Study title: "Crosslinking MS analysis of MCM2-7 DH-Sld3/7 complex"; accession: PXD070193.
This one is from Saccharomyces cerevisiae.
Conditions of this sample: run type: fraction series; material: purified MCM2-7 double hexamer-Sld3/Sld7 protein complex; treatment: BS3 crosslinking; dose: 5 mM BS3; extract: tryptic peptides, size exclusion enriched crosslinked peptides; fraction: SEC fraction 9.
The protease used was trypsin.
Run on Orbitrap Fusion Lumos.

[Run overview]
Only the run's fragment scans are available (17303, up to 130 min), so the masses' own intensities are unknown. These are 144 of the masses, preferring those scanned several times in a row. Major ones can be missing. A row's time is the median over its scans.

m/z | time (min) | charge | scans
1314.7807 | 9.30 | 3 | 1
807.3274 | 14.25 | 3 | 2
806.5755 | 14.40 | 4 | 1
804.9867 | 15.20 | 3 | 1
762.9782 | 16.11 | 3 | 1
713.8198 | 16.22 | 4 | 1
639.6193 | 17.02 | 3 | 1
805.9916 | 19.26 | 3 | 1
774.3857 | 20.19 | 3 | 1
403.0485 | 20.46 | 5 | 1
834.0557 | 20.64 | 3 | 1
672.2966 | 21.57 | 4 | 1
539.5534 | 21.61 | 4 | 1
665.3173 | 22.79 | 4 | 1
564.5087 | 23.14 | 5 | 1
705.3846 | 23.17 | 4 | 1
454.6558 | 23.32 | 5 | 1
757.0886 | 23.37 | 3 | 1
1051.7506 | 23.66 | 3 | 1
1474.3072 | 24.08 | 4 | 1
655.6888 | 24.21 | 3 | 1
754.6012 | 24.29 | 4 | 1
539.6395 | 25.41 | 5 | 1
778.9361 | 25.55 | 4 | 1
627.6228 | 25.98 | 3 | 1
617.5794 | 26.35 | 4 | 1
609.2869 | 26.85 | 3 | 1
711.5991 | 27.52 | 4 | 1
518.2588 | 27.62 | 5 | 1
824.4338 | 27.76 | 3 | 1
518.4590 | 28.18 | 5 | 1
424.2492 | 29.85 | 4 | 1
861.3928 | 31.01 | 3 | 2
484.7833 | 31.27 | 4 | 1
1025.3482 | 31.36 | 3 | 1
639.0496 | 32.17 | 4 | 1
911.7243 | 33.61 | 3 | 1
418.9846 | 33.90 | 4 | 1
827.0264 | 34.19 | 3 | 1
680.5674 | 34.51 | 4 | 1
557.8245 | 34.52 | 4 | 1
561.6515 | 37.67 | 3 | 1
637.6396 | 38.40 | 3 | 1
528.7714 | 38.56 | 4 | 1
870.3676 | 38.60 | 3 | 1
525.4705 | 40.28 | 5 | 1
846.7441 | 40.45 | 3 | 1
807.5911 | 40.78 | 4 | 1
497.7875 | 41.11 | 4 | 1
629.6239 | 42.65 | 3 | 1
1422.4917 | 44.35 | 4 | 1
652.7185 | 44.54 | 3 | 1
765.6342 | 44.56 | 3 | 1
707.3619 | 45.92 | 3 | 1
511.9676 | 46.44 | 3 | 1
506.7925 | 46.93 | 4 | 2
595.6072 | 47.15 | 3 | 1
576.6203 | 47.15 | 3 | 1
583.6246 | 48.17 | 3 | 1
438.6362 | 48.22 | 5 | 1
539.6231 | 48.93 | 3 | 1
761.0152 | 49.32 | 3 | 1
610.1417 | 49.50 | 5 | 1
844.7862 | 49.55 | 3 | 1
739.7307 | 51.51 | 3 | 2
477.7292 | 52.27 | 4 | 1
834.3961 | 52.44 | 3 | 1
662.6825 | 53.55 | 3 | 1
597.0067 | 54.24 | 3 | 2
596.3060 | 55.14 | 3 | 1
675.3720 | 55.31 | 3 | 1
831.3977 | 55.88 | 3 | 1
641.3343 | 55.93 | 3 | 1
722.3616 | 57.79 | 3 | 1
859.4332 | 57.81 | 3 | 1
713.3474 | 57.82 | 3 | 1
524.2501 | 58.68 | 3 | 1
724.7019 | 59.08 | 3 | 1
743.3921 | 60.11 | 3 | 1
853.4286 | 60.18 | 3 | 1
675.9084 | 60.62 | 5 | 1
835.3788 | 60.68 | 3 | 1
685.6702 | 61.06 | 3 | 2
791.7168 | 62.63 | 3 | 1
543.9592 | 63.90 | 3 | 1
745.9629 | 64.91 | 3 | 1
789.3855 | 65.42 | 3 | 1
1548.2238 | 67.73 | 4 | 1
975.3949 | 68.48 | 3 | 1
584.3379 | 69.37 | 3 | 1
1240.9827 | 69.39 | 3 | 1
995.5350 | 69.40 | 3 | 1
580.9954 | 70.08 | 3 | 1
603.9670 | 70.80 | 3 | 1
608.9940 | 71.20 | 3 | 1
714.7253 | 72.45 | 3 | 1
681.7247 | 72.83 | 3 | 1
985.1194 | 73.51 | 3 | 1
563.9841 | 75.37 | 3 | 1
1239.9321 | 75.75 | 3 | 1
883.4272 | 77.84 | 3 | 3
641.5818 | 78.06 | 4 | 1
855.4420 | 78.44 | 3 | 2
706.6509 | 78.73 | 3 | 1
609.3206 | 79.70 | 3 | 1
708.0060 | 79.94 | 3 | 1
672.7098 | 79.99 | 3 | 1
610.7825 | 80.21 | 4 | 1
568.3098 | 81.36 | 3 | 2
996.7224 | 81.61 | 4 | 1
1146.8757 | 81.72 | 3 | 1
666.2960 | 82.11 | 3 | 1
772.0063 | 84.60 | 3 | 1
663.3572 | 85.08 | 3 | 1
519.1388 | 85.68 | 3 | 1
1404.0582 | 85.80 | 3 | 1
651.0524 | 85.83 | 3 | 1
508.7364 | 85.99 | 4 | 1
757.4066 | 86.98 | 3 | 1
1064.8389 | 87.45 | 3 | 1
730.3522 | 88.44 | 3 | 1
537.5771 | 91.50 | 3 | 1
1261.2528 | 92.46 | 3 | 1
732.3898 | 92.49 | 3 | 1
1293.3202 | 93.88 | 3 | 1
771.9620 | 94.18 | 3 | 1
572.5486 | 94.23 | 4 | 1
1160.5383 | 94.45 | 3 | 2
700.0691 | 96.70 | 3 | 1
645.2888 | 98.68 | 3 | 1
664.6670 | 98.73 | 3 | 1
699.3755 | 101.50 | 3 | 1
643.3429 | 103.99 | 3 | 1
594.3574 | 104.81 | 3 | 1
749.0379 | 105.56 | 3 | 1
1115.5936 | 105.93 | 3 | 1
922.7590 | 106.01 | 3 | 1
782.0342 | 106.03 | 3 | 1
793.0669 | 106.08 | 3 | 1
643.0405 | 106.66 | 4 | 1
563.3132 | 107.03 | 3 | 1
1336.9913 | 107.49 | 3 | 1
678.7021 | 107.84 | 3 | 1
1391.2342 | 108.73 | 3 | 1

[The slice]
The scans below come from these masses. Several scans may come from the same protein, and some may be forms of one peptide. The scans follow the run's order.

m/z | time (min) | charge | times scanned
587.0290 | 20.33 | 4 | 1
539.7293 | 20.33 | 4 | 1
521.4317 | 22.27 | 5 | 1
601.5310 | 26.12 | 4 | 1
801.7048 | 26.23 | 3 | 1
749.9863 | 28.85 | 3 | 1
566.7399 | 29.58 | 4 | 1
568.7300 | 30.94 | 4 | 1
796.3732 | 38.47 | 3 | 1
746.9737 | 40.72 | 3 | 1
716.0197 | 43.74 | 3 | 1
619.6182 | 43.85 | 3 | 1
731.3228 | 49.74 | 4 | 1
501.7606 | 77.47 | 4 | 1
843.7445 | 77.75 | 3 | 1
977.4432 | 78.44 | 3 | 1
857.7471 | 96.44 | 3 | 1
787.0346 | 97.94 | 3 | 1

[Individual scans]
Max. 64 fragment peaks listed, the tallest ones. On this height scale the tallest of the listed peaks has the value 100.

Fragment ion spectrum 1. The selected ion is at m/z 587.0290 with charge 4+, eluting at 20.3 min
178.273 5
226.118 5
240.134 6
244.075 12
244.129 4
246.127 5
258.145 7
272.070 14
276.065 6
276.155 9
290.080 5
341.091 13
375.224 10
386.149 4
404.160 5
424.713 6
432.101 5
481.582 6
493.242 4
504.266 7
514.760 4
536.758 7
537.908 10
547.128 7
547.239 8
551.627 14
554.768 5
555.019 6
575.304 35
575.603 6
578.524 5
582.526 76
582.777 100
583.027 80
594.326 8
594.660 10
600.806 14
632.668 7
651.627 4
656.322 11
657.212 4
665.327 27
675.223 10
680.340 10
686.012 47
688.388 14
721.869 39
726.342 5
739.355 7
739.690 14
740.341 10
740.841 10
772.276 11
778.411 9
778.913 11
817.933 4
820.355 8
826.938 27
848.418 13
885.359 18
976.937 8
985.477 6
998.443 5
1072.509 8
Peptide call: EC[Carbamidomethyl]C[Carbamidomethyl]DKPLLEKSHC[Carbamidomethyl]IAEVEK (secure)
Protein: Albumin (ALB, P02769, Bos taurus), a common contaminant
Ion assignments: 276.155: y2 | 375.224: y3 | 504.266: y4 | 575.304: y5 | 688.388: y6 | 848.418: y7 | 424.713: y7^2 | 985.477: y8 | 493.242: y8^2 | 1072.509: y9 | 536.758: y9^2 | 600.806: y10^2 | 665.327: y11^2 | 721.869: y12^2 | 481.582: y12^3 | 778.411: y13^2 | 826.938: y14^2 | 551.627: y14^3 | 594.326: y15^3 | 632.668: y16^3 | 686.012: y17^3 | 514.760: y17^4 | 739.355: y18^3 | 554.768: y18^4 | 290.080: b2 | 258.145: y2-18 | 656.322: y11-18^2 | 817.933: y14-18^2 | 272.070: b2-18 | 432.101: b3-18 | 547.128: b4-18 | 675.223: b5-18 | 772.276: b6-18 | 885.359: b7-18 | 998.443: b8-18 | 740.341: b12-18^2 | 820.355: b13-18^2 | 976.937: b16-18^2 | 582.526: p-18^4 | 582.777: p-17^4 | 244.129: DK internal | 276.065: C[Carbamidomethyl]D internal | 404.160: C[Carbamidomethyl]DK internal | 555.019: y18^4 iso1 | 583.027: p-17^4 iso1 | 594.660: y15^3 iso1 | 739.690: y18^3 iso1 | 740.841: b12-18^2 iso1 | 778.913: y13^2 iso1

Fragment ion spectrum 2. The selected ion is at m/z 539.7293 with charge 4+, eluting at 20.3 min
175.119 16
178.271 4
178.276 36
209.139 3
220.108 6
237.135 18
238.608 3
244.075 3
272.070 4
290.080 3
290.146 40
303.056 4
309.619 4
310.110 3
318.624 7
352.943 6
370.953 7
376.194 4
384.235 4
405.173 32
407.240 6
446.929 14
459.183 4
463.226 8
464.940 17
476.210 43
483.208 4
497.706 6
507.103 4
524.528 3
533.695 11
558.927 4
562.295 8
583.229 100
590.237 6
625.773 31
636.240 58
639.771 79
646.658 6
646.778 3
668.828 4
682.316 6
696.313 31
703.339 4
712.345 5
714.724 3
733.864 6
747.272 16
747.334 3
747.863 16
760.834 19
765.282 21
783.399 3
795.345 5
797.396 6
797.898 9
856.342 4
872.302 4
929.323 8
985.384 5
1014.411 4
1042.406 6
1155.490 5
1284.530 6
Peptide call: VHK[Acetyl]EC[Carbamidomethyl]C[Carbamidomethyl]HGDLLEC[Carbamidomethyl]ADDR (probable)
Protein: Albumin (ALB, P02769, Bos taurus), a common contaminant
Ion assignments: 175.119: y1 | 290.146: y2 | 405.173: y3 | 476.210: y4 | 238.608: y4^2 | 636.240: y5 | 318.624: y5^2 | 765.282: y6 | 237.135: b2 | 407.240: b3 | 696.313: b5 | 856.342: b6 | 583.229: b9^2 | 639.771: b10^2 | 760.834: b12^2 | 459.183: y4-17 | 309.619: y5-18^2 | 310.110: y5-17^2 | 747.272: y6-18 | 209.139: a2 | 272.070: EC[Carbamidomethyl]-18 internal | 290.080: EC[Carbamidomethyl] internal

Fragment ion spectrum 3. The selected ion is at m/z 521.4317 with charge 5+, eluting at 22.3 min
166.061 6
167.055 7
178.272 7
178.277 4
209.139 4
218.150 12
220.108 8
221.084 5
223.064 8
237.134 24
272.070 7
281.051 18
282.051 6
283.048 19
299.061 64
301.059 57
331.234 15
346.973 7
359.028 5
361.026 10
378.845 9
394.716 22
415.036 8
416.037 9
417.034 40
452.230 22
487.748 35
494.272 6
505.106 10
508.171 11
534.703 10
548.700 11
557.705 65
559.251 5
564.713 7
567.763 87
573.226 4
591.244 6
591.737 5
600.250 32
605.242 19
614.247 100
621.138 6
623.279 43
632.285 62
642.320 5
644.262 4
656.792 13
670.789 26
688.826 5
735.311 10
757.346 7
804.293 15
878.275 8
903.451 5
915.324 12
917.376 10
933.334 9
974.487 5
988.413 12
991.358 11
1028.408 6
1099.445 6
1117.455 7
Peptide call: VHKEC[Trioxidation]C[Carbamidomethyl]HGDLLEC[Carbamidomethyl]ADDRADLAK (probable)
Protein: Albumin (ALB, P02769, Bos taurus), a common contaminant
Ion assignments: 218.150: y2 | 331.234: y3 | 394.716: y7^2 | 903.451: y8 | 452.230: y8^2 | 974.487: y9 | 487.748: y9^2 | 567.763: y10^2 | 378.845: y10^3 | 632.285: y11^2 | 688.826: y12^2 | 237.134: b2 | 494.272: b4 | 557.705: b9^2 | 614.247: b10^2 | 670.789: b11^2 | 735.311: b12^2 | 559.251: y10-17^2 | 623.279: y11-18^2 | 548.700: b9-18^2 | 605.242: b10-18^2 | 209.139: a2

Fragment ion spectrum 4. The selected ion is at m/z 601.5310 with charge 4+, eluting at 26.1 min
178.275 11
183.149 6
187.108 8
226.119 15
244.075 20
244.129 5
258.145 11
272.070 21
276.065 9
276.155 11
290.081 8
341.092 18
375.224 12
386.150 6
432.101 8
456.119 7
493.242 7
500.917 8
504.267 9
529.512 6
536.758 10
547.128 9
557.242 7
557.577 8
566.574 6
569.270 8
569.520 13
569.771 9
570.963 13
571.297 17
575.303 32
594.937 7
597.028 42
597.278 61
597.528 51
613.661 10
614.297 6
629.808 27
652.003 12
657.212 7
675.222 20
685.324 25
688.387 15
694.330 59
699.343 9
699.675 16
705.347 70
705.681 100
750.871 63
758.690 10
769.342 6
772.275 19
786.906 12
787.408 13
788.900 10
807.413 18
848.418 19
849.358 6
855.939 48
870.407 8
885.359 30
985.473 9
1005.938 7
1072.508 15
Compared with scan 1, this peptide measures about 58.01 Da heavier. Shared peaks include that scan's y4, y5, y6, y7, y8, y8^2, y9 and y9^2. Moved by the same mass, divided by the ion's charge: scan 1's y10^2 to 629.808, y11^2 to 694.330, y12^2 to 750.871, y12^3 to 500.917, y13^2 to 807.413.
Peptide call: EC[Carbamidomethyl]C[Carbamidomethyl]DKPLLEK[Carboxymethyl]SHC[Carbamidomethyl]IAEVEK (favoured)
Protein: Albumin (ALB, P02769, Bos taurus), a common contaminant, if the peptide is right
Ion assignments: 276.155: y2 | 375.224: y3 | 504.267: y4 | 575.303: y5 | 688.387: y6 | 848.418: y7 | 985.473: y8 | 493.242: y8^2 | 1072.508: y9 | 536.758: y9^2 | 629.808: y10^2 | 694.330: y11^2 | 750.871: y12^2 | 500.917: y12^3 | 807.413: y13^2 | 855.939: y14^2 | 570.963: y14^3 | 613.661: y15^3 | 652.003: y16^3 | 705.347: y17^3 | 758.690: y18^3 | 569.270: y18^4 | 290.081: b2 | 258.145: y2-18 | 685.324: y11-18^2 | 272.070: b2-18 | 432.101: b3-18 | 547.128: b4-18 | 675.222: b5-18 | 772.275: b6-18 | 885.359: b7-18 | 769.342: b12-18^2 | 849.358: b13-18^2 | 1005.938: b16-18^2 | 597.028: p-18^4 | 597.278: p-17^4 | 244.129: DK internal | 276.065: C[Carbamidomethyl]D internal | 569.520: y18^4 iso1 | 569.771: y18^4 iso2 | 571.297: y14^3 iso1 | 597.528: p-17^4 iso1 | 705.681: y17^3 iso1

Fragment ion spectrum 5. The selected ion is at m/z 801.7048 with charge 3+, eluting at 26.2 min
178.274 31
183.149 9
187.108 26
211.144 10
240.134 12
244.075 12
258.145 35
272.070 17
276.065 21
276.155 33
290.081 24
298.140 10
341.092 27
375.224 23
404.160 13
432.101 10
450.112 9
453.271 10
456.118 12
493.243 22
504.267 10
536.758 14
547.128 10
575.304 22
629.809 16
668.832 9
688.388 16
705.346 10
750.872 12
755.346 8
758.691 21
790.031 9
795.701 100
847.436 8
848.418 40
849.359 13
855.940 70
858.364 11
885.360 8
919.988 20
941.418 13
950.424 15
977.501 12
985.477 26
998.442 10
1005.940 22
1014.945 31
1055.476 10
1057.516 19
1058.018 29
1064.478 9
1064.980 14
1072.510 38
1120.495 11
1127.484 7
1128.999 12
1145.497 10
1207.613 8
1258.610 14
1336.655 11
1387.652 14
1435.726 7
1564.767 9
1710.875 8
Compared with scan 1, the neutral mass is about 58.01 Da heavier. Shared peaks include scan 1's y4, y5, y6, y7, y8, y8^2, y9 and y9^2. Moved by the same mass, divided by the ion's charge: scan 1's y10^2 to 629.809, y12^2 to 750.872, y14^2 to 855.940, y17^3 to 705.346, y18^3 to 758.691.
Peptide call: EC[Carbamidomethyl]C[Carbamidomethyl]DKPLLEK[Carboxymethyl]SHC[Carbamidomethyl]IAEVEK (favoured)
Protein: Albumin (ALB, P02769, Bos taurus), a common contaminant, if the peptide is right
Ion assignments: 276.155: y2 | 375.224: y3 | 504.267: y4 | 575.304: y5 | 688.388: y6 | 848.418: y7 | 985.477: y8 | 493.243: y8^2 | 1072.510: y9 | 536.758: y9^2 | 1258.610: y10 | 629.809: y10^2 | 1387.652: y11 | 750.872: y12^2 | 1710.875: y14 | 855.940: y14^2 | 919.988: y15^2 | 977.501: y16^2 | 1057.516: y17^2 | 705.346: y17^3 | 758.691: y18^3 | 290.081: b2 | 450.112: b3 | 1145.497: b9 | 858.364: b13^2 | 950.424: b15^2 | 1014.945: b16^2 | 1064.478: b17^2 | 1128.999: b18^2 | 258.145: y2-18 | 1055.476: y9-17 | 272.070: b2-18 | 432.101: b3-18 | 547.128: b4-18 | 885.360: b7-18 | 998.442: b8-18 | 1127.484: b9-18 | 849.359: b13-18^2 | 941.418: b15-18^2 | 1005.940: b16-18^2 | 1120.495: b18-17^2 | 795.701: p-18^3 | 183.149: PL-28 internal | 211.144: PL internal | 276.065: C[Carbamidomethyl]D internal | 404.160: C[Carbamidomethyl]DK internal | 453.271: PLLE internal | 1058.018: y17^2 iso1 | 1064.980: b17^2 iso1

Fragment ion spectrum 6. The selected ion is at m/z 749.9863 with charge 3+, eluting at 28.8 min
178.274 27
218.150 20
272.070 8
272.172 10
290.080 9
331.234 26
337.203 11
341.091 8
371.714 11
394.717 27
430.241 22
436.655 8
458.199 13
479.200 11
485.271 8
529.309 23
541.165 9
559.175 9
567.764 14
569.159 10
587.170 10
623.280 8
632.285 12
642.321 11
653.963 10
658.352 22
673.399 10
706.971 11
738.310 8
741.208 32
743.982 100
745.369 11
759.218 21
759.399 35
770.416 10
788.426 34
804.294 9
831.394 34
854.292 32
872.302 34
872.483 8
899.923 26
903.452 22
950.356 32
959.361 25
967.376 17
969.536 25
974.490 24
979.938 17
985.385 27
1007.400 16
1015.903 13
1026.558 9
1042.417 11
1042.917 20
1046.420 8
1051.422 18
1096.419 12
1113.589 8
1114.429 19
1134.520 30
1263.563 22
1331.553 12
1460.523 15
Relative to scan 3, this peptide measures about 355.19 Da lighter. Shared peaks include scan 3's y2, y3, y7^2, y8, y9, y10^2 and y11^2. Moved by the same mass, divided by the ion's charge: that scan's b10^2 to 436.655 (b7^2 here).
Peptide call: EC[Carbamidomethyl]C[Carbamidomethyl]HGDLLEC[Carbamidomethyl]ADDRADLAK (secure)
Protein: Albumin (ALB, P02769, Bos taurus), a common contaminant
Ion assignments: 218.150: y2 | 331.234: y3 | 673.399: y6 | 337.203: y6^2 | 788.426: y7 | 394.717: y7^2 | 903.452: y8 | 974.490: y9 | 1134.520: y10 | 567.764: y10^2 | 1263.563: y11 | 632.285: y11^2 | 745.369: y13^2 | 831.394: y15^2 | 899.923: y16^2 | 979.938: y17^2 | 706.971: y18^3 | 290.080: b2 | 587.170: b4 | 759.218: b6 | 872.302: b7 | 436.655: b7^2 | 985.385: b8 | 1114.429: b9 | 1460.523: b12 | 959.361: b16^2 | 1015.903: b17^2 | 1051.422: b18^2 | 770.416: y7-18 | 623.280: y11-18^2 | 272.070: b2-18 | 569.159: b4-18 | 741.208: b6-18 | 854.292: b7-18 | 967.376: b8-18 | 1096.419: b9-18 | 950.356: b16-18^2 | 1042.417: b18-18^2 | 1042.917: b18-17^2 | 559.175: a4 | 743.982: p-18^3 | 458.199: ADDR internal

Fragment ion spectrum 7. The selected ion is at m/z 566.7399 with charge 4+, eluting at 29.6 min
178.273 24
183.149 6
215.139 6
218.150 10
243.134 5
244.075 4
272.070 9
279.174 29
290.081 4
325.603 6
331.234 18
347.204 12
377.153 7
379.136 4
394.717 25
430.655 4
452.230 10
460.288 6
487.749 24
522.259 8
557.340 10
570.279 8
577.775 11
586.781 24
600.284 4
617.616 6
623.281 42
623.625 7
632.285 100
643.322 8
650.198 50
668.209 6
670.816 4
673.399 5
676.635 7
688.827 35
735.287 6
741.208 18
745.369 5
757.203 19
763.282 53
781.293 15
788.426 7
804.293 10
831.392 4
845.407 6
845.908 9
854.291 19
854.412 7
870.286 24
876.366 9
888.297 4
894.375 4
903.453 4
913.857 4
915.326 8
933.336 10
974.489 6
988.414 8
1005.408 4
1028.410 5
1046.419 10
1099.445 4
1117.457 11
Relative to scan 6, this peptide measures about 15.99 Da heavier. Shared peaks include that scan's y6, y7, y7^2, y8, y9, y11^2, y13^2 and y15^2. Shifted by that mass: that scan's b7 to 888.297.
Peptide call: EC[Carbamidomethyl]C[Carbamidomethyl]H[Oxidation]GDLLEC[Carbamidomethyl]ADDRADLAK (favoured)
Protein: Albumin (ALB, P02769, Bos taurus), a common contaminant, if the peptide is right
Ion assignments: 218.150: y2 | 331.234: y3 | 673.399: y6 | 788.426: y7 | 394.717: y7^2 | 903.453: y8 | 452.230: y8^2 | 974.489: y9 | 487.749: y9^2 | 632.285: y11^2 | 688.827: y12^2 | 745.369: y13^2 | 831.392: y15^2 | 290.081: b2 | 888.297: b7 | 623.281: y11-18^2 | 272.070: b2-18 | 757.203: b6-18 | 870.286: b7-18 | 215.139: LE-28 internal | 243.134: LE internal

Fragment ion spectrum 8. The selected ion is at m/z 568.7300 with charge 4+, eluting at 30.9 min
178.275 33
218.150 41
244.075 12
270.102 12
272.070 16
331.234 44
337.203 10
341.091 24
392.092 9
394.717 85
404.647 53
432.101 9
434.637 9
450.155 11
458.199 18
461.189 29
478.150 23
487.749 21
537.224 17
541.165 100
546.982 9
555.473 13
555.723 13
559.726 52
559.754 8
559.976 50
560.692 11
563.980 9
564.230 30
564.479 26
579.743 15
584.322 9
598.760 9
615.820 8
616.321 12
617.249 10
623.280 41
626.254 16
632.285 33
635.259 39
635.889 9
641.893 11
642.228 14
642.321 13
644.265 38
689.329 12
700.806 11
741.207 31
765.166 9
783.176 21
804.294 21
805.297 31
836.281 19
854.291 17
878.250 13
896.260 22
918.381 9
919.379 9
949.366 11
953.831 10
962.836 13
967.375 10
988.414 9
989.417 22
Peptide call: EC[Carbamidomethyl]C[Carbamidomethyl]HGDLLEC[Carbamidomethyl]ADDRADLAK with an aluminium ion in place of three protons (+23.958 Da) (unlocalised) (uncertain)
Protein: Albumin (ALB, P02769, Bos taurus), a common contaminant, if the peptide is right
Ion assignments: 218.150: y2 | 331.234: y3 | 337.203: y6^2 | 394.717: y7^2 | 487.749: y9^2 | 632.285: y11^2 | 783.176: b6 | 392.092: b6^2 | 896.260: b7 | 623.280: y11-18^2 | 272.070: b2-18 | 432.101: b3-18 | 765.166: b6-18 | 878.250: b7-18 | 560.692: b9-18^2 | 962.836: b16-17^2 | 564.230: p-18^4 | 564.479: p-17^4 | 458.199: ADDR internal

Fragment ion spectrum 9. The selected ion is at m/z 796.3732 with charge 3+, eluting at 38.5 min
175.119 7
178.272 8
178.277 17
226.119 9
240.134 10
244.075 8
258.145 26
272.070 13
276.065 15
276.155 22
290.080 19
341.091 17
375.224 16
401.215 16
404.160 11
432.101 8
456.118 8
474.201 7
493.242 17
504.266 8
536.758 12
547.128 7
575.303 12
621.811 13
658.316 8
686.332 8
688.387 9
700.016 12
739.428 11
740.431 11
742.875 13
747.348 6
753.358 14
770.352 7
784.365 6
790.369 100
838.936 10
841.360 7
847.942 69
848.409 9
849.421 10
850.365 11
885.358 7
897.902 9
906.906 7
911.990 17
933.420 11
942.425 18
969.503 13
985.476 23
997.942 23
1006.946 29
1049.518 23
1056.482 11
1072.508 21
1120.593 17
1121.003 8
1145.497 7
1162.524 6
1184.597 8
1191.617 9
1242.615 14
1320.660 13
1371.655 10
Against scan 1, this peptide measures about 42.01 Da heavier. Recurring here: scan 1's y3, y4, y5, y6, y8, y8^2, y9 and y9^2. Shifted by that mass, divided by the ion's charge: scan 1's y10^2 to 621.811, y11^2 to 686.332, y12^2 to 742.875, y14^2 to 847.942, y17^3 to 700.016.
Peptide call: EC[Carbamidomethyl]C[Carbamidomethyl]DKPLLEK[Acetyl]SHC[Carbamidomethyl]IAEVEK (probable)
Protein: Albumin (ALB, P02769, Bos taurus), a common contaminant
Ion assignments: 276.155: y2 | 375.224: y3 | 504.266: y4 | 575.303: y5 | 688.387: y6 | 985.476: y8 | 493.242: y8^2 | 1072.508: y9 | 536.758: y9^2 | 1242.615: y10 | 621.811: y10^2 | 1371.655: y11 | 686.332: y11^2 | 742.875: y12^2 | 847.942: y14^2 | 911.990: y15^2 | 969.503: y16^2 | 1049.518: y17^2 | 700.016: y17^3 | 753.358: y18^3 | 290.080: b2 | 1145.497: b9 | 770.352: b12^2 | 850.365: b13^2 | 906.906: b14^2 | 942.425: b15^2 | 1006.946: b16^2 | 1056.482: b17^2 | 1121.003: b18^2 | 258.145: y2-18 | 838.936: y14-18^2 | 272.070: b2-18 | 432.101: b3-18 | 547.128: b4-18 | 885.358: b7-18 | 841.360: b13-18^2 | 897.902: b14-18^2 | 933.420: b15-18^2 | 997.942: b16-18^2 | 790.369: p-18^3 | 276.065: C[Carbamidomethyl]D internal | 404.160: C[Carbamidomethyl]DK internal | 474.201: C[Carbamidomethyl]IAE internal

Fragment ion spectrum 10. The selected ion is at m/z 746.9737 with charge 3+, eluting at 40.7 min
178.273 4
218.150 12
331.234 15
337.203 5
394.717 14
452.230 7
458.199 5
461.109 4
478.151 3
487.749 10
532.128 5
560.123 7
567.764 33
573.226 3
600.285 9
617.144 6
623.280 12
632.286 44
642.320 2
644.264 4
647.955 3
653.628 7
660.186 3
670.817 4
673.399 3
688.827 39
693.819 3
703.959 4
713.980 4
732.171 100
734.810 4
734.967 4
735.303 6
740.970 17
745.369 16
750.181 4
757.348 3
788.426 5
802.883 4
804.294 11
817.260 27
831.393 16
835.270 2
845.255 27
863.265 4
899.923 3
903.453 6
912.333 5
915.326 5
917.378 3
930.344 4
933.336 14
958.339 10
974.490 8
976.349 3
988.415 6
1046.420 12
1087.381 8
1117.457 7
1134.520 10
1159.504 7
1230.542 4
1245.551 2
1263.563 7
Compared with scan 6, the neutral mass is about 9.04 Da lighter. The peaks in common include that scan's y9, y10, y10^2, y11, y11^2, y13^2, y15^2 and y16^2. Shifted by that mass, divided by the ion's charge: that scan's b6 to 750.181, b7 to 863.265, b8 to 976.349, y18^3 to 703.959.
Peptide call: EC[Carbamidomethyl]C[Trioxidation]HGDLLEC[Carbamidomethyl]ADDRADLAK (probable)
Protein: Albumin (ALB, P02769, Bos taurus), a common contaminant
Ion assignments: 218.150: y2 | 331.234: y3 | 673.399: y6 | 337.203: y6^2 | 788.426: y7 | 394.717: y7^2 | 903.453: y8 | 452.230: y8^2 | 974.490: y9 | 487.749: y9^2 | 1134.520: y10 | 567.764: y10^2 | 1263.563: y11 | 632.286: y11^2 | 688.827: y12^2 | 745.369: y13^2 | 802.883: y14^2 | 831.393: y15^2 | 899.923: y16^2 | 600.285: y16^3 | 703.959: y18^3 | 750.181: b6 | 863.265: b7 | 976.349: b8 | 1245.551: y11-18 | 623.280: y11-18^2 | 560.123: b4-18 | 617.144: b5-18 | 732.171: b6-18 | 845.255: b7-18 | 958.339: b8-18 | 1087.381: b9-18 | 835.270: a7 | 740.970: p-18^3 | 458.199: ADDR internal | 461.109: C[Trioxidation]HGD internal

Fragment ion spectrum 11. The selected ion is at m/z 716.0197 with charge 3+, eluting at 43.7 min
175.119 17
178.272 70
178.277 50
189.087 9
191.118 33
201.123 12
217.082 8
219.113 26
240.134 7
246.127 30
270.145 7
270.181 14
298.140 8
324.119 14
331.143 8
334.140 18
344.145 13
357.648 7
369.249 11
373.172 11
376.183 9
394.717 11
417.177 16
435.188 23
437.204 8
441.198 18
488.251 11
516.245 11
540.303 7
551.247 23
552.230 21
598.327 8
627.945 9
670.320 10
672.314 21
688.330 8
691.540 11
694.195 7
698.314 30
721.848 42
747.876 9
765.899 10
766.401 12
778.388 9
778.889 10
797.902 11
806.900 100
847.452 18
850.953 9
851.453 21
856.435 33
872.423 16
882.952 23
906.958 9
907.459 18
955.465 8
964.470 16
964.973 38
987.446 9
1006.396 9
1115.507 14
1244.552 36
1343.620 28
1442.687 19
Peptide call: FADTVGIVVEQDRPGGENDK (secure)
Protein: 3-hydroxyanthranilate 3,4-dioxygenase (BNA1, P47096)
Ion assignments: 376.183: y3 | 872.423: y8 | 987.446: y9 | 1115.507: y10 | 1244.552: y11 | 1343.620: y12 | 672.314: y12^2 | 1442.687: y13 | 721.848: y13^2 | 778.388: y14^2 | 806.900: y15^2 | 856.435: y16^2 | 906.958: y17^2 | 964.470: y18^2 | 219.113: b2 | 334.140: b3 | 435.188: b4 | 698.314: y7-18 | 797.902: y15-18^2 | 955.465: y18-18^2 | 417.177: b4-18 | 516.245: b5-18 | 191.118: a2 | 189.087: DT-28 internal | 201.123: TV internal | 217.082: DT internal | 270.181: VGI internal | 369.249: VGIV internal | 373.172: DTVG internal | 778.889: y14^2 iso1 | 907.459: y17^2 iso1

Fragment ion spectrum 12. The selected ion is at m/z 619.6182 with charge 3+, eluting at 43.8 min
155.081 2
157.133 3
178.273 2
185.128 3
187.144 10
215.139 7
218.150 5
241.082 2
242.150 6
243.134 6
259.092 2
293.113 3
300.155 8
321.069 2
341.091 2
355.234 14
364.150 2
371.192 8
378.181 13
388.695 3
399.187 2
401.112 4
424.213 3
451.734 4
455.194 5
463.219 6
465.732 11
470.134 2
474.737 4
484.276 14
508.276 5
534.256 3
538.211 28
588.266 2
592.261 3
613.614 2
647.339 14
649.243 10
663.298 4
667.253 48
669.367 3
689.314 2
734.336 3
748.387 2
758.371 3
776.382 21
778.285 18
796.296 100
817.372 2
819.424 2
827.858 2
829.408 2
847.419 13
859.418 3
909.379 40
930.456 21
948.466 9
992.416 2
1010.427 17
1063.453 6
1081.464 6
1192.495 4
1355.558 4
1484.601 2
Peptide call: LAK[Acetyl]EYEATLEEC[Carbamidomethyl]C[Carbamidomethyl]AK (probable)
Protein: Albumin (ALB, P02769, Bos taurus), a common contaminant
Ion assignments: 218.150: y2 | 378.181: y3 | 538.211: y4 | 667.253: y5 | 796.296: y6 | 909.379: y7 | 455.194: y7^2 | 1010.427: y8 | 1081.464: y9 | 185.128: b2 | 355.234: b3 | 484.276: b4 | 647.339: b5 | 776.382: b6 | 388.695: b6^2 | 847.419: b7 | 424.213: b7^2 | 948.466: b8 | 474.737: b8^2 | 649.243: y5-18 | 778.285: y6-18 | 992.416: y8-18 | 1063.453: y9-18 | 1192.495: y10-18 | 1355.558: y11-18 | 1484.601: y12-18 | 827.858: y13-18^2 | 758.371: b6-18 | 829.408: b7-18 | 930.456: b8-18 | 465.732: b8-18^2 | 157.133: a2 | 748.387: a6 | 819.424: a7 | 613.614: p-18^3 | 187.144: TL-28 internal | 215.139: TL internal | 241.082: EE-18 internal | 242.150: AK[Acetyl] internal | 243.134: LE internal | 259.092: EE internal | 293.113: EY internal | 300.155: K[Acetyl]E internal | 321.069: C[Carbamidomethyl]C[Carbamidomethyl] internal | 364.150: YEA internal | 371.192: AK[Acetyl]E internal | 463.219: K[Acetyl]EY internal | 534.256: AK[Acetyl]EY internal | 592.261: K[Acetyl]EYE internal

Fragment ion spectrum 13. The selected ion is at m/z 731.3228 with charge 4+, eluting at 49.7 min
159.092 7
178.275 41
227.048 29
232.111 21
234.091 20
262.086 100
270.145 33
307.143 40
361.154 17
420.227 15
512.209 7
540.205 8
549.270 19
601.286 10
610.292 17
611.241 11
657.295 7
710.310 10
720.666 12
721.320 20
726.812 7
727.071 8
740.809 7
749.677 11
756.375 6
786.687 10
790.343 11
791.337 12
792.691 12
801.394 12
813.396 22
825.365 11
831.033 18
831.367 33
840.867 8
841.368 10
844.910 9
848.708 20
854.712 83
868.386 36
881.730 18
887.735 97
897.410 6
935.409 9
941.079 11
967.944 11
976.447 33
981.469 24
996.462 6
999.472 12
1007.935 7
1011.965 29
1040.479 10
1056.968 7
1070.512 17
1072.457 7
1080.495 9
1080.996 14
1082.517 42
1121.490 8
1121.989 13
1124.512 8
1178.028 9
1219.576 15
Peptide call: TC[Carbamidomethyl]VADESHAGC[Carbamidomethyl]EK[Carboxymethyl]SLHTLFGDELC[Carbamidomethyl]K (favoured)
Protein: Albumin (ALB, P02769, Bos taurus), a common contaminant, if the peptide is right
Ion assignments: 307.143: y2 | 420.227: y3 | 549.270: y4 | 721.320: y6 | 868.386: y7 | 981.469: y8 | 1082.517: y9 | 1219.576: y10 | 610.292: y10^2 | 976.447: y16^2 | 1011.965: y17^2 | 1080.495: y18^2 | 720.666: y18^3 | 749.677: y19^3 | 792.691: y20^3 | 831.033: y21^3 | 854.712: y22^3 | 887.735: y23^3 | 941.079: y24^3 | 262.086: b2 | 361.154: b3 | 601.286: y10-18^2 | 1121.490: b20-17^2 | 234.091: a2 | 727.071: p-17^4 | 831.367: y21^3 iso1 | 1080.996: y18^2 iso1 | 1121.989: b20-17^2 iso1

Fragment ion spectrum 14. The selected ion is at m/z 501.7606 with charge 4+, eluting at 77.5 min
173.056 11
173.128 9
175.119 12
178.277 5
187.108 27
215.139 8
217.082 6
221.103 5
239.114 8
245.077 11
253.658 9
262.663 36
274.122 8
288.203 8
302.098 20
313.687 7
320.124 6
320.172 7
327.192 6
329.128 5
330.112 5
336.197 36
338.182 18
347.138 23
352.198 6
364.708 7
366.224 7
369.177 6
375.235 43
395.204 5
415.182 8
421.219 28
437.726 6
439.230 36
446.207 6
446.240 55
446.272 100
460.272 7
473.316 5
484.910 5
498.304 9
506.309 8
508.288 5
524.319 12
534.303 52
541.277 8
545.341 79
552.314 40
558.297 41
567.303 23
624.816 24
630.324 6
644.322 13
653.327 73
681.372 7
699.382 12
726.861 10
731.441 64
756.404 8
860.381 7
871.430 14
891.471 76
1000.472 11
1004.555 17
Peptide call: SLHTLFGDELC[Carbamidomethyl]K[Carboxymethyl]VASLR (favoured)
Protein: Albumin (ALB, P02769, Bos taurus), a common contaminant, if the peptide is right
Ion assignments: 175.119: y1 | 288.203: y2 | 375.235: y3 | 446.272: y4 | 545.341: y5 | 731.441: y6 | 366.224: y6^2 | 891.471: y7 | 446.240: y7^2 | 1004.555: y8 | 567.303: y9^2 | 624.816: y10^2 | 653.327: y11^2 | 726.861: y12^2 | 484.910: y12^3 | 338.182: b3 | 439.230: b4 | 552.314: b5 | 699.382: b6 | 756.404: b7 | 871.430: b8 | 1000.472: b9 | 437.726: y7-17^2 | 558.297: y9-18^2 | 644.322: y11-18^2 | 320.172: b3-18 | 421.219: b4-18 | 534.303: b5-18 | 681.372: b6-18 | 173.128: a2 | 524.319: a5 | 173.056: GD internal | 215.139: TL internal | 217.082: DE-28 internal | 221.103: HT-18 internal | 239.114: HT internal | 245.077: DE internal | 274.122: LC[Carbamidomethyl] internal | 302.098: GDE internal | 320.124: FGD internal | 347.138: C[Carbamidomethyl]K[Carboxymethyl] internal | 352.198: LHT internal | 415.182: GDEL internal | 446.207: C[Carbamidomethyl]K[Carboxymethyl]V internal

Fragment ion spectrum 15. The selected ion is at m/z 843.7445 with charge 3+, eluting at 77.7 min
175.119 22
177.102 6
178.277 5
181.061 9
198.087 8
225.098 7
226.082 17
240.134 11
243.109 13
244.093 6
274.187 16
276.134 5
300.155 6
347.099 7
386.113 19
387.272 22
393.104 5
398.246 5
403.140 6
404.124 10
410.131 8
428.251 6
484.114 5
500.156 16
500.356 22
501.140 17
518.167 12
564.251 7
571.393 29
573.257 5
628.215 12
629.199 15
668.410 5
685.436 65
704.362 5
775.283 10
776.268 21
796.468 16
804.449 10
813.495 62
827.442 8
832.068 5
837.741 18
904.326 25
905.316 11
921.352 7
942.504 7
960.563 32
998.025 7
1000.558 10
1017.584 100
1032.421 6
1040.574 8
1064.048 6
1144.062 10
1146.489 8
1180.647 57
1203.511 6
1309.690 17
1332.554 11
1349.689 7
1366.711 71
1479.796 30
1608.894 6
Peptide call: QNC[Carbamidomethyl]DQFEKLGEYGFQNALIVR (secure)
Protein: Albumin (ALB, P02769, Bos taurus), a common contaminant
Ion assignments: 175.119: y1 | 274.187: y2 | 387.272: y3 | 500.356: y4 | 571.393: y5 | 685.436: y6 | 813.495: y7 | 960.563: y8 | 1017.584: y9 | 1180.647: y10 | 1309.690: y11 | 1366.711: y12 | 1479.796: y13 | 804.449: y14^2 | 942.504: y16^2 | 1064.048: y18^2 | 1144.062: y19^2 | 243.109: b2 | 403.140: b3 | 518.167: b4 | 668.410: y6-17 | 796.468: y7-17 | 1000.558: y9-17 | 1349.689: y12-17 | 998.025: y17-17^2 | 225.098: b2-18 | 226.082: b2-17 | 386.113: b3-17 | 500.156: b4-18 | 501.140: b4-17 | 628.215: b5-18 | 629.199: b5-17 | 775.283: b6-18 | 776.268: b6-17 | 904.326: b7-18 | 905.316: b7-17 | 1032.421: b8-18 | 1146.489: b9-17 | 573.257: b9-18^2 | 1203.511: b10-17 | 1332.554: b11-17 | 837.741: p-18^3 | 244.093: DQ internal | 276.134: QF internal | 300.155: LGE internal | 404.124: C[Carbamidomethyl]DQ internal | 428.251: EKLG internal

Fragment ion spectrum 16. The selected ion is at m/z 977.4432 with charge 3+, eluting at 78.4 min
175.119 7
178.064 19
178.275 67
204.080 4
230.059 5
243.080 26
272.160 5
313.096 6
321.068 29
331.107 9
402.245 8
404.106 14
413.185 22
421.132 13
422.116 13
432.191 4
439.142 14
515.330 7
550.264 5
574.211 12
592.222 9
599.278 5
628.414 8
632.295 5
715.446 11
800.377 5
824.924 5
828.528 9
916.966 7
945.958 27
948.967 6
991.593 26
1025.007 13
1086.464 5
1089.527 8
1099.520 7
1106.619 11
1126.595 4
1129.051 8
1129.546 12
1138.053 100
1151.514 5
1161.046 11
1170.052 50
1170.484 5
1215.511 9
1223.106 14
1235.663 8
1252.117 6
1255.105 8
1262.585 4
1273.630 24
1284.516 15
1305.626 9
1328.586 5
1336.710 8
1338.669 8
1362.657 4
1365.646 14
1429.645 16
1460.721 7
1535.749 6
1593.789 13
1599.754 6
Peptide call: C[Carbamidomethyl]C[Carbamidomethyl]TK[Acetyl]PESERM[Oxidation]PC[Carbamidomethyl]TEDYLSLILNR (probable)
Protein: Albumin (ALB, P02769, Bos taurus), a common contaminant
Ion assignments: 175.119: y1 | 402.245: y3 | 515.330: y4 | 628.414: y5 | 715.446: y6 | 828.528: y7 | 991.593: y8 | 1106.619: y9 | 1235.663: y10 | 1336.710: y11 | 1593.789: y13 | 948.967: y15^2 | 1170.052: y19^2 | 1255.105: y20^2 | 1305.626: y21^2 | 321.068: b2 | 422.116: b3 | 592.222: b4 | 916.966: y15-64^2 | 1138.053: y19-64^2 | 1161.046: y19-18^2 | 1223.106: y20-64^2 | 1273.630: y21-64^2 | 404.106: b3-18 | 574.211: b4-18 | 432.191: C[Carbamidomethyl]TK[Acetyl] internal | 599.278: PESER internal

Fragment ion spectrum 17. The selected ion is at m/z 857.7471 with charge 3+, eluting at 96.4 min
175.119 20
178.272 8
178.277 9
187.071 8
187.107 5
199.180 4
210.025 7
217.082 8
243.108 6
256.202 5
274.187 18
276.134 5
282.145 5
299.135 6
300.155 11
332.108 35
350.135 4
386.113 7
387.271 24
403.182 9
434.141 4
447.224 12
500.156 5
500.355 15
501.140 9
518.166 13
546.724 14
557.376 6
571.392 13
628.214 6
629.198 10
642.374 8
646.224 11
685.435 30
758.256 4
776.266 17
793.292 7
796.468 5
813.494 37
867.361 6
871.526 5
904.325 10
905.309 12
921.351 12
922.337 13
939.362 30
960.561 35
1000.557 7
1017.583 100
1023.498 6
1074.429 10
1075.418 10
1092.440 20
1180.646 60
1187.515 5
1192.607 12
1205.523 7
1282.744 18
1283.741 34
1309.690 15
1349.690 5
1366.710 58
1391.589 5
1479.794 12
Compared with scan 15, this peptide measures about 42.01 Da heavier. Recurring here: that scan's y6, y7, y8, y9, y10, y11, y12 and y13.
Peptide call: QNC[Carbamidomethyl]DQFEK[Acetyl]LGEYGFQNALIVR (probable)
Protein: Albumin (ALB, P02769, Bos taurus), a common contaminant
Ion assignments: 175.119: y1 | 274.187: y2 | 387.271: y3 | 500.355: y4 | 571.392: y5 | 685.435: y6 | 813.494: y7 | 960.561: y8 | 1017.583: y9 | 1180.646: y10 | 1309.690: y11 | 1366.710: y12 | 1479.794: y13 | 243.108: b2 | 518.166: b4 | 646.224: b5 | 793.292: b6 | 922.337: b7 | 1092.440: b8 | 546.724: b8^2 | 1205.523: b9 | 1391.589: b11 | 796.468: y7-17 | 1000.557: y9-17 | 1349.690: y12-17 | 386.113: b3-17 | 500.156: b4-18 | 501.140: b4-17 | 628.214: b5-18 | 629.198: b5-17 | 776.266: b6-17 | 904.325: b7-18 | 905.309: b7-17 | 1074.429: b8-18 | 1075.418: b8-17 | 1187.515: b9-18 | 187.071: GE internal | 276.134: QF internal | 282.145: EK[Acetyl]-18 internal | 300.155: EK[Acetyl] internal | 350.135: GEY internal | 447.224: FEK[Acetyl] internal

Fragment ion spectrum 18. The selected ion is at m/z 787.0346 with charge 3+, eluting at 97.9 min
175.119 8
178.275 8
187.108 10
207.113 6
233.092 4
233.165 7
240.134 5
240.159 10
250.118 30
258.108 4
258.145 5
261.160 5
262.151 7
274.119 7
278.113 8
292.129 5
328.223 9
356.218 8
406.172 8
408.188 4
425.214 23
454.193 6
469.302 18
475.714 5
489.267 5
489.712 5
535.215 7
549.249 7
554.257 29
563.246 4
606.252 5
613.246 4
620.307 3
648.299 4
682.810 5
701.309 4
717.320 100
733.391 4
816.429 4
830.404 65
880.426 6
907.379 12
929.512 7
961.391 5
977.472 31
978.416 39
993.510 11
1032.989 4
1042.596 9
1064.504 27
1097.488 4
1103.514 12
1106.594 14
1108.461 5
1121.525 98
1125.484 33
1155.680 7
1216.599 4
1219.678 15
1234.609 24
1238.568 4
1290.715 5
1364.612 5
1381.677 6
Peptide call: NYQEAK[Carboxymethyl]DAFLGSFLYEYSR (favoured)
Protein: Albumin (ALB, P02769, Bos taurus), a common contaminant, if the peptide is right
Ion assignments: 175.119: y1 | 262.151: y2 | 425.214: y3 | 554.257: y4 | 717.320: y5 | 830.404: y6 | 977.472: y7 | 1064.504: y8 | 1121.525: y9 | 1234.609: y10 | 1381.677: y11 | 278.113: b2 | 406.172: b3 | 535.215: b4 | 606.252: b5 | 907.379: b7 | 454.193: b7^2 | 978.416: b8 | 489.712: b8^2 | 1125.484: b9 | 563.246: b9^2 | 1238.568: b10 | 648.299: b11^2 | 408.188: y3-17 | 1103.514: y9-18 | 1216.599: y10-18 | 1032.989: y17-17^2 | 961.391: b8-17 | 1108.461: b9-17 | 1364.612: b12-18 | 682.810: b12-18^2 | 250.118: a2 | 1097.488: a9 | 233.165: FL-28 internal | 258.108: QE internal | 258.145: AK[Carboxymethyl] internal | 261.160: FL internal | 292.129: YQ internal

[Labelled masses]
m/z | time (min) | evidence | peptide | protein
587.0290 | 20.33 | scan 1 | EC[Carbamidomethyl]C[Carbamidomethyl]DKPLLEKSHC[Carbamidomethyl]IAEVEK | ALB of Bos taurus, a contaminant
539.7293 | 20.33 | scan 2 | VHK[Acetyl]EC[Carbamidomethyl]C[Carbamidomethyl]HGDLLEC[Carbamidomethyl]ADDR | ALB of Bos taurus, a contaminant
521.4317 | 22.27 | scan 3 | VHKEC[Trioxidation]C[Carbamidomethyl]HGDLLEC[Carbamidomethyl]ADDRADLAK | ALB of Bos taurus, a contaminant
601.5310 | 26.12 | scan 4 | EC[Carbamidomethyl]C[Carbamidomethyl]DKPLLEK[Carboxymethyl]SHC[Carbamidomethyl]IAEVEK (uncertain) | ALB of Bos taurus, a contaminant, if the peptide is right
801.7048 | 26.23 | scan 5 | EC[Carbamidomethyl]C[Carbamidomethyl]DKPLLEK[Carboxymethyl]SHC[Carbamidomethyl]IAEVEK (uncertain) | ALB of Bos taurus, a contaminant, if the peptide is right
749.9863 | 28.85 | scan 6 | EC[Carbamidomethyl]C[Carbamidomethyl]HGDLLEC[Carbamidomethyl]ADDRADLAK | ALB of Bos taurus, a contaminant
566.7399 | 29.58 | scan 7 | EC[Carbamidomethyl]C[Carbamidomethyl]H[Oxidation]GDLLEC[Carbamidomethyl]ADDRADLAK (uncertain) | ALB of Bos taurus, a contaminant, if the peptide is right
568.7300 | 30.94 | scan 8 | EC[Carbamidomethyl]C[Carbamidomethyl]HGDLLEC[Carbamidomethyl]ADDRADLAK plus an aluminium ion in place of three protons (+23.958 Da), site not determined (only a guess) | ALB of Bos taurus, a contaminant, if the peptide is right
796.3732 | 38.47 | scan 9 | EC[Carbamidomethyl]C[Carbamidomethyl]DKPLLEK[Acetyl]SHC[Carbamidomethyl]IAEVEK | ALB of Bos taurus, a contaminant
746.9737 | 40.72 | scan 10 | EC[Carbamidomethyl]C[Trioxidation]HGDLLEC[Carbamidomethyl]ADDRADLAK | ALB of Bos taurus, a contaminant
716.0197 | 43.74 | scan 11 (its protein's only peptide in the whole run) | FADTVGIVVEQDRPGGENDK | BNA1 (rests on one peptide)
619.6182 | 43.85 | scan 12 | LAK[Acetyl]EYEATLEEC[Carbamidomethyl]C[Carbamidomethyl]AK | ALB of Bos taurus, a contaminant
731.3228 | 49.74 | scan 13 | TC[Carbamidomethyl]VADESHAGC[Carbamidomethyl]EK[Carboxymethyl]SLHTLFGDELC[Carbamidomethyl]K (uncertain) | ALB of Bos taurus, a contaminant, if the peptide is right
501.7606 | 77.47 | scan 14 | SLHTLFGDELC[Carbamidomethyl]K[Carboxymethyl]VASLR (uncertain) | ALB of Bos taurus, a contaminant, if the peptide is right
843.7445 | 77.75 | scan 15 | QNC[Carbamidomethyl]DQFEKLGEYGFQNALIVR | ALB of Bos taurus, a contaminant
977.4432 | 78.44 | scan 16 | C[Carbamidomethyl]C[Carbamidomethyl]TK[Acetyl]PESERM[Oxidation]PC[Carbamidomethyl]TEDYLSLILNR | ALB of Bos taurus, a contaminant
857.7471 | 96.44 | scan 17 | QNC[Carbamidomethyl]DQFEK[Acetyl]LGEYGFQNALIVR | ALB of Bos taurus, a contaminant
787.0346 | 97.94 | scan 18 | NYQEAK[Carboxymethyl]DAFLGSFLYEYSR (uncertain) | ALB of Bos taurus, a contaminant, if the peptide is right

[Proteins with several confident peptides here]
- Scans 1, 2, 3, 6, 9, 10, 12, 15, 16 and 17: 7 peptides of Albumin (ALB, P02769, Bos taurus), a common contaminant. These scans cover residues 264-285, 300-318, 372-386, 413-433 and 460-482 of its 607 residues. Scans 4, 5, 7, 8, 13, 14 and 18 may belong here too.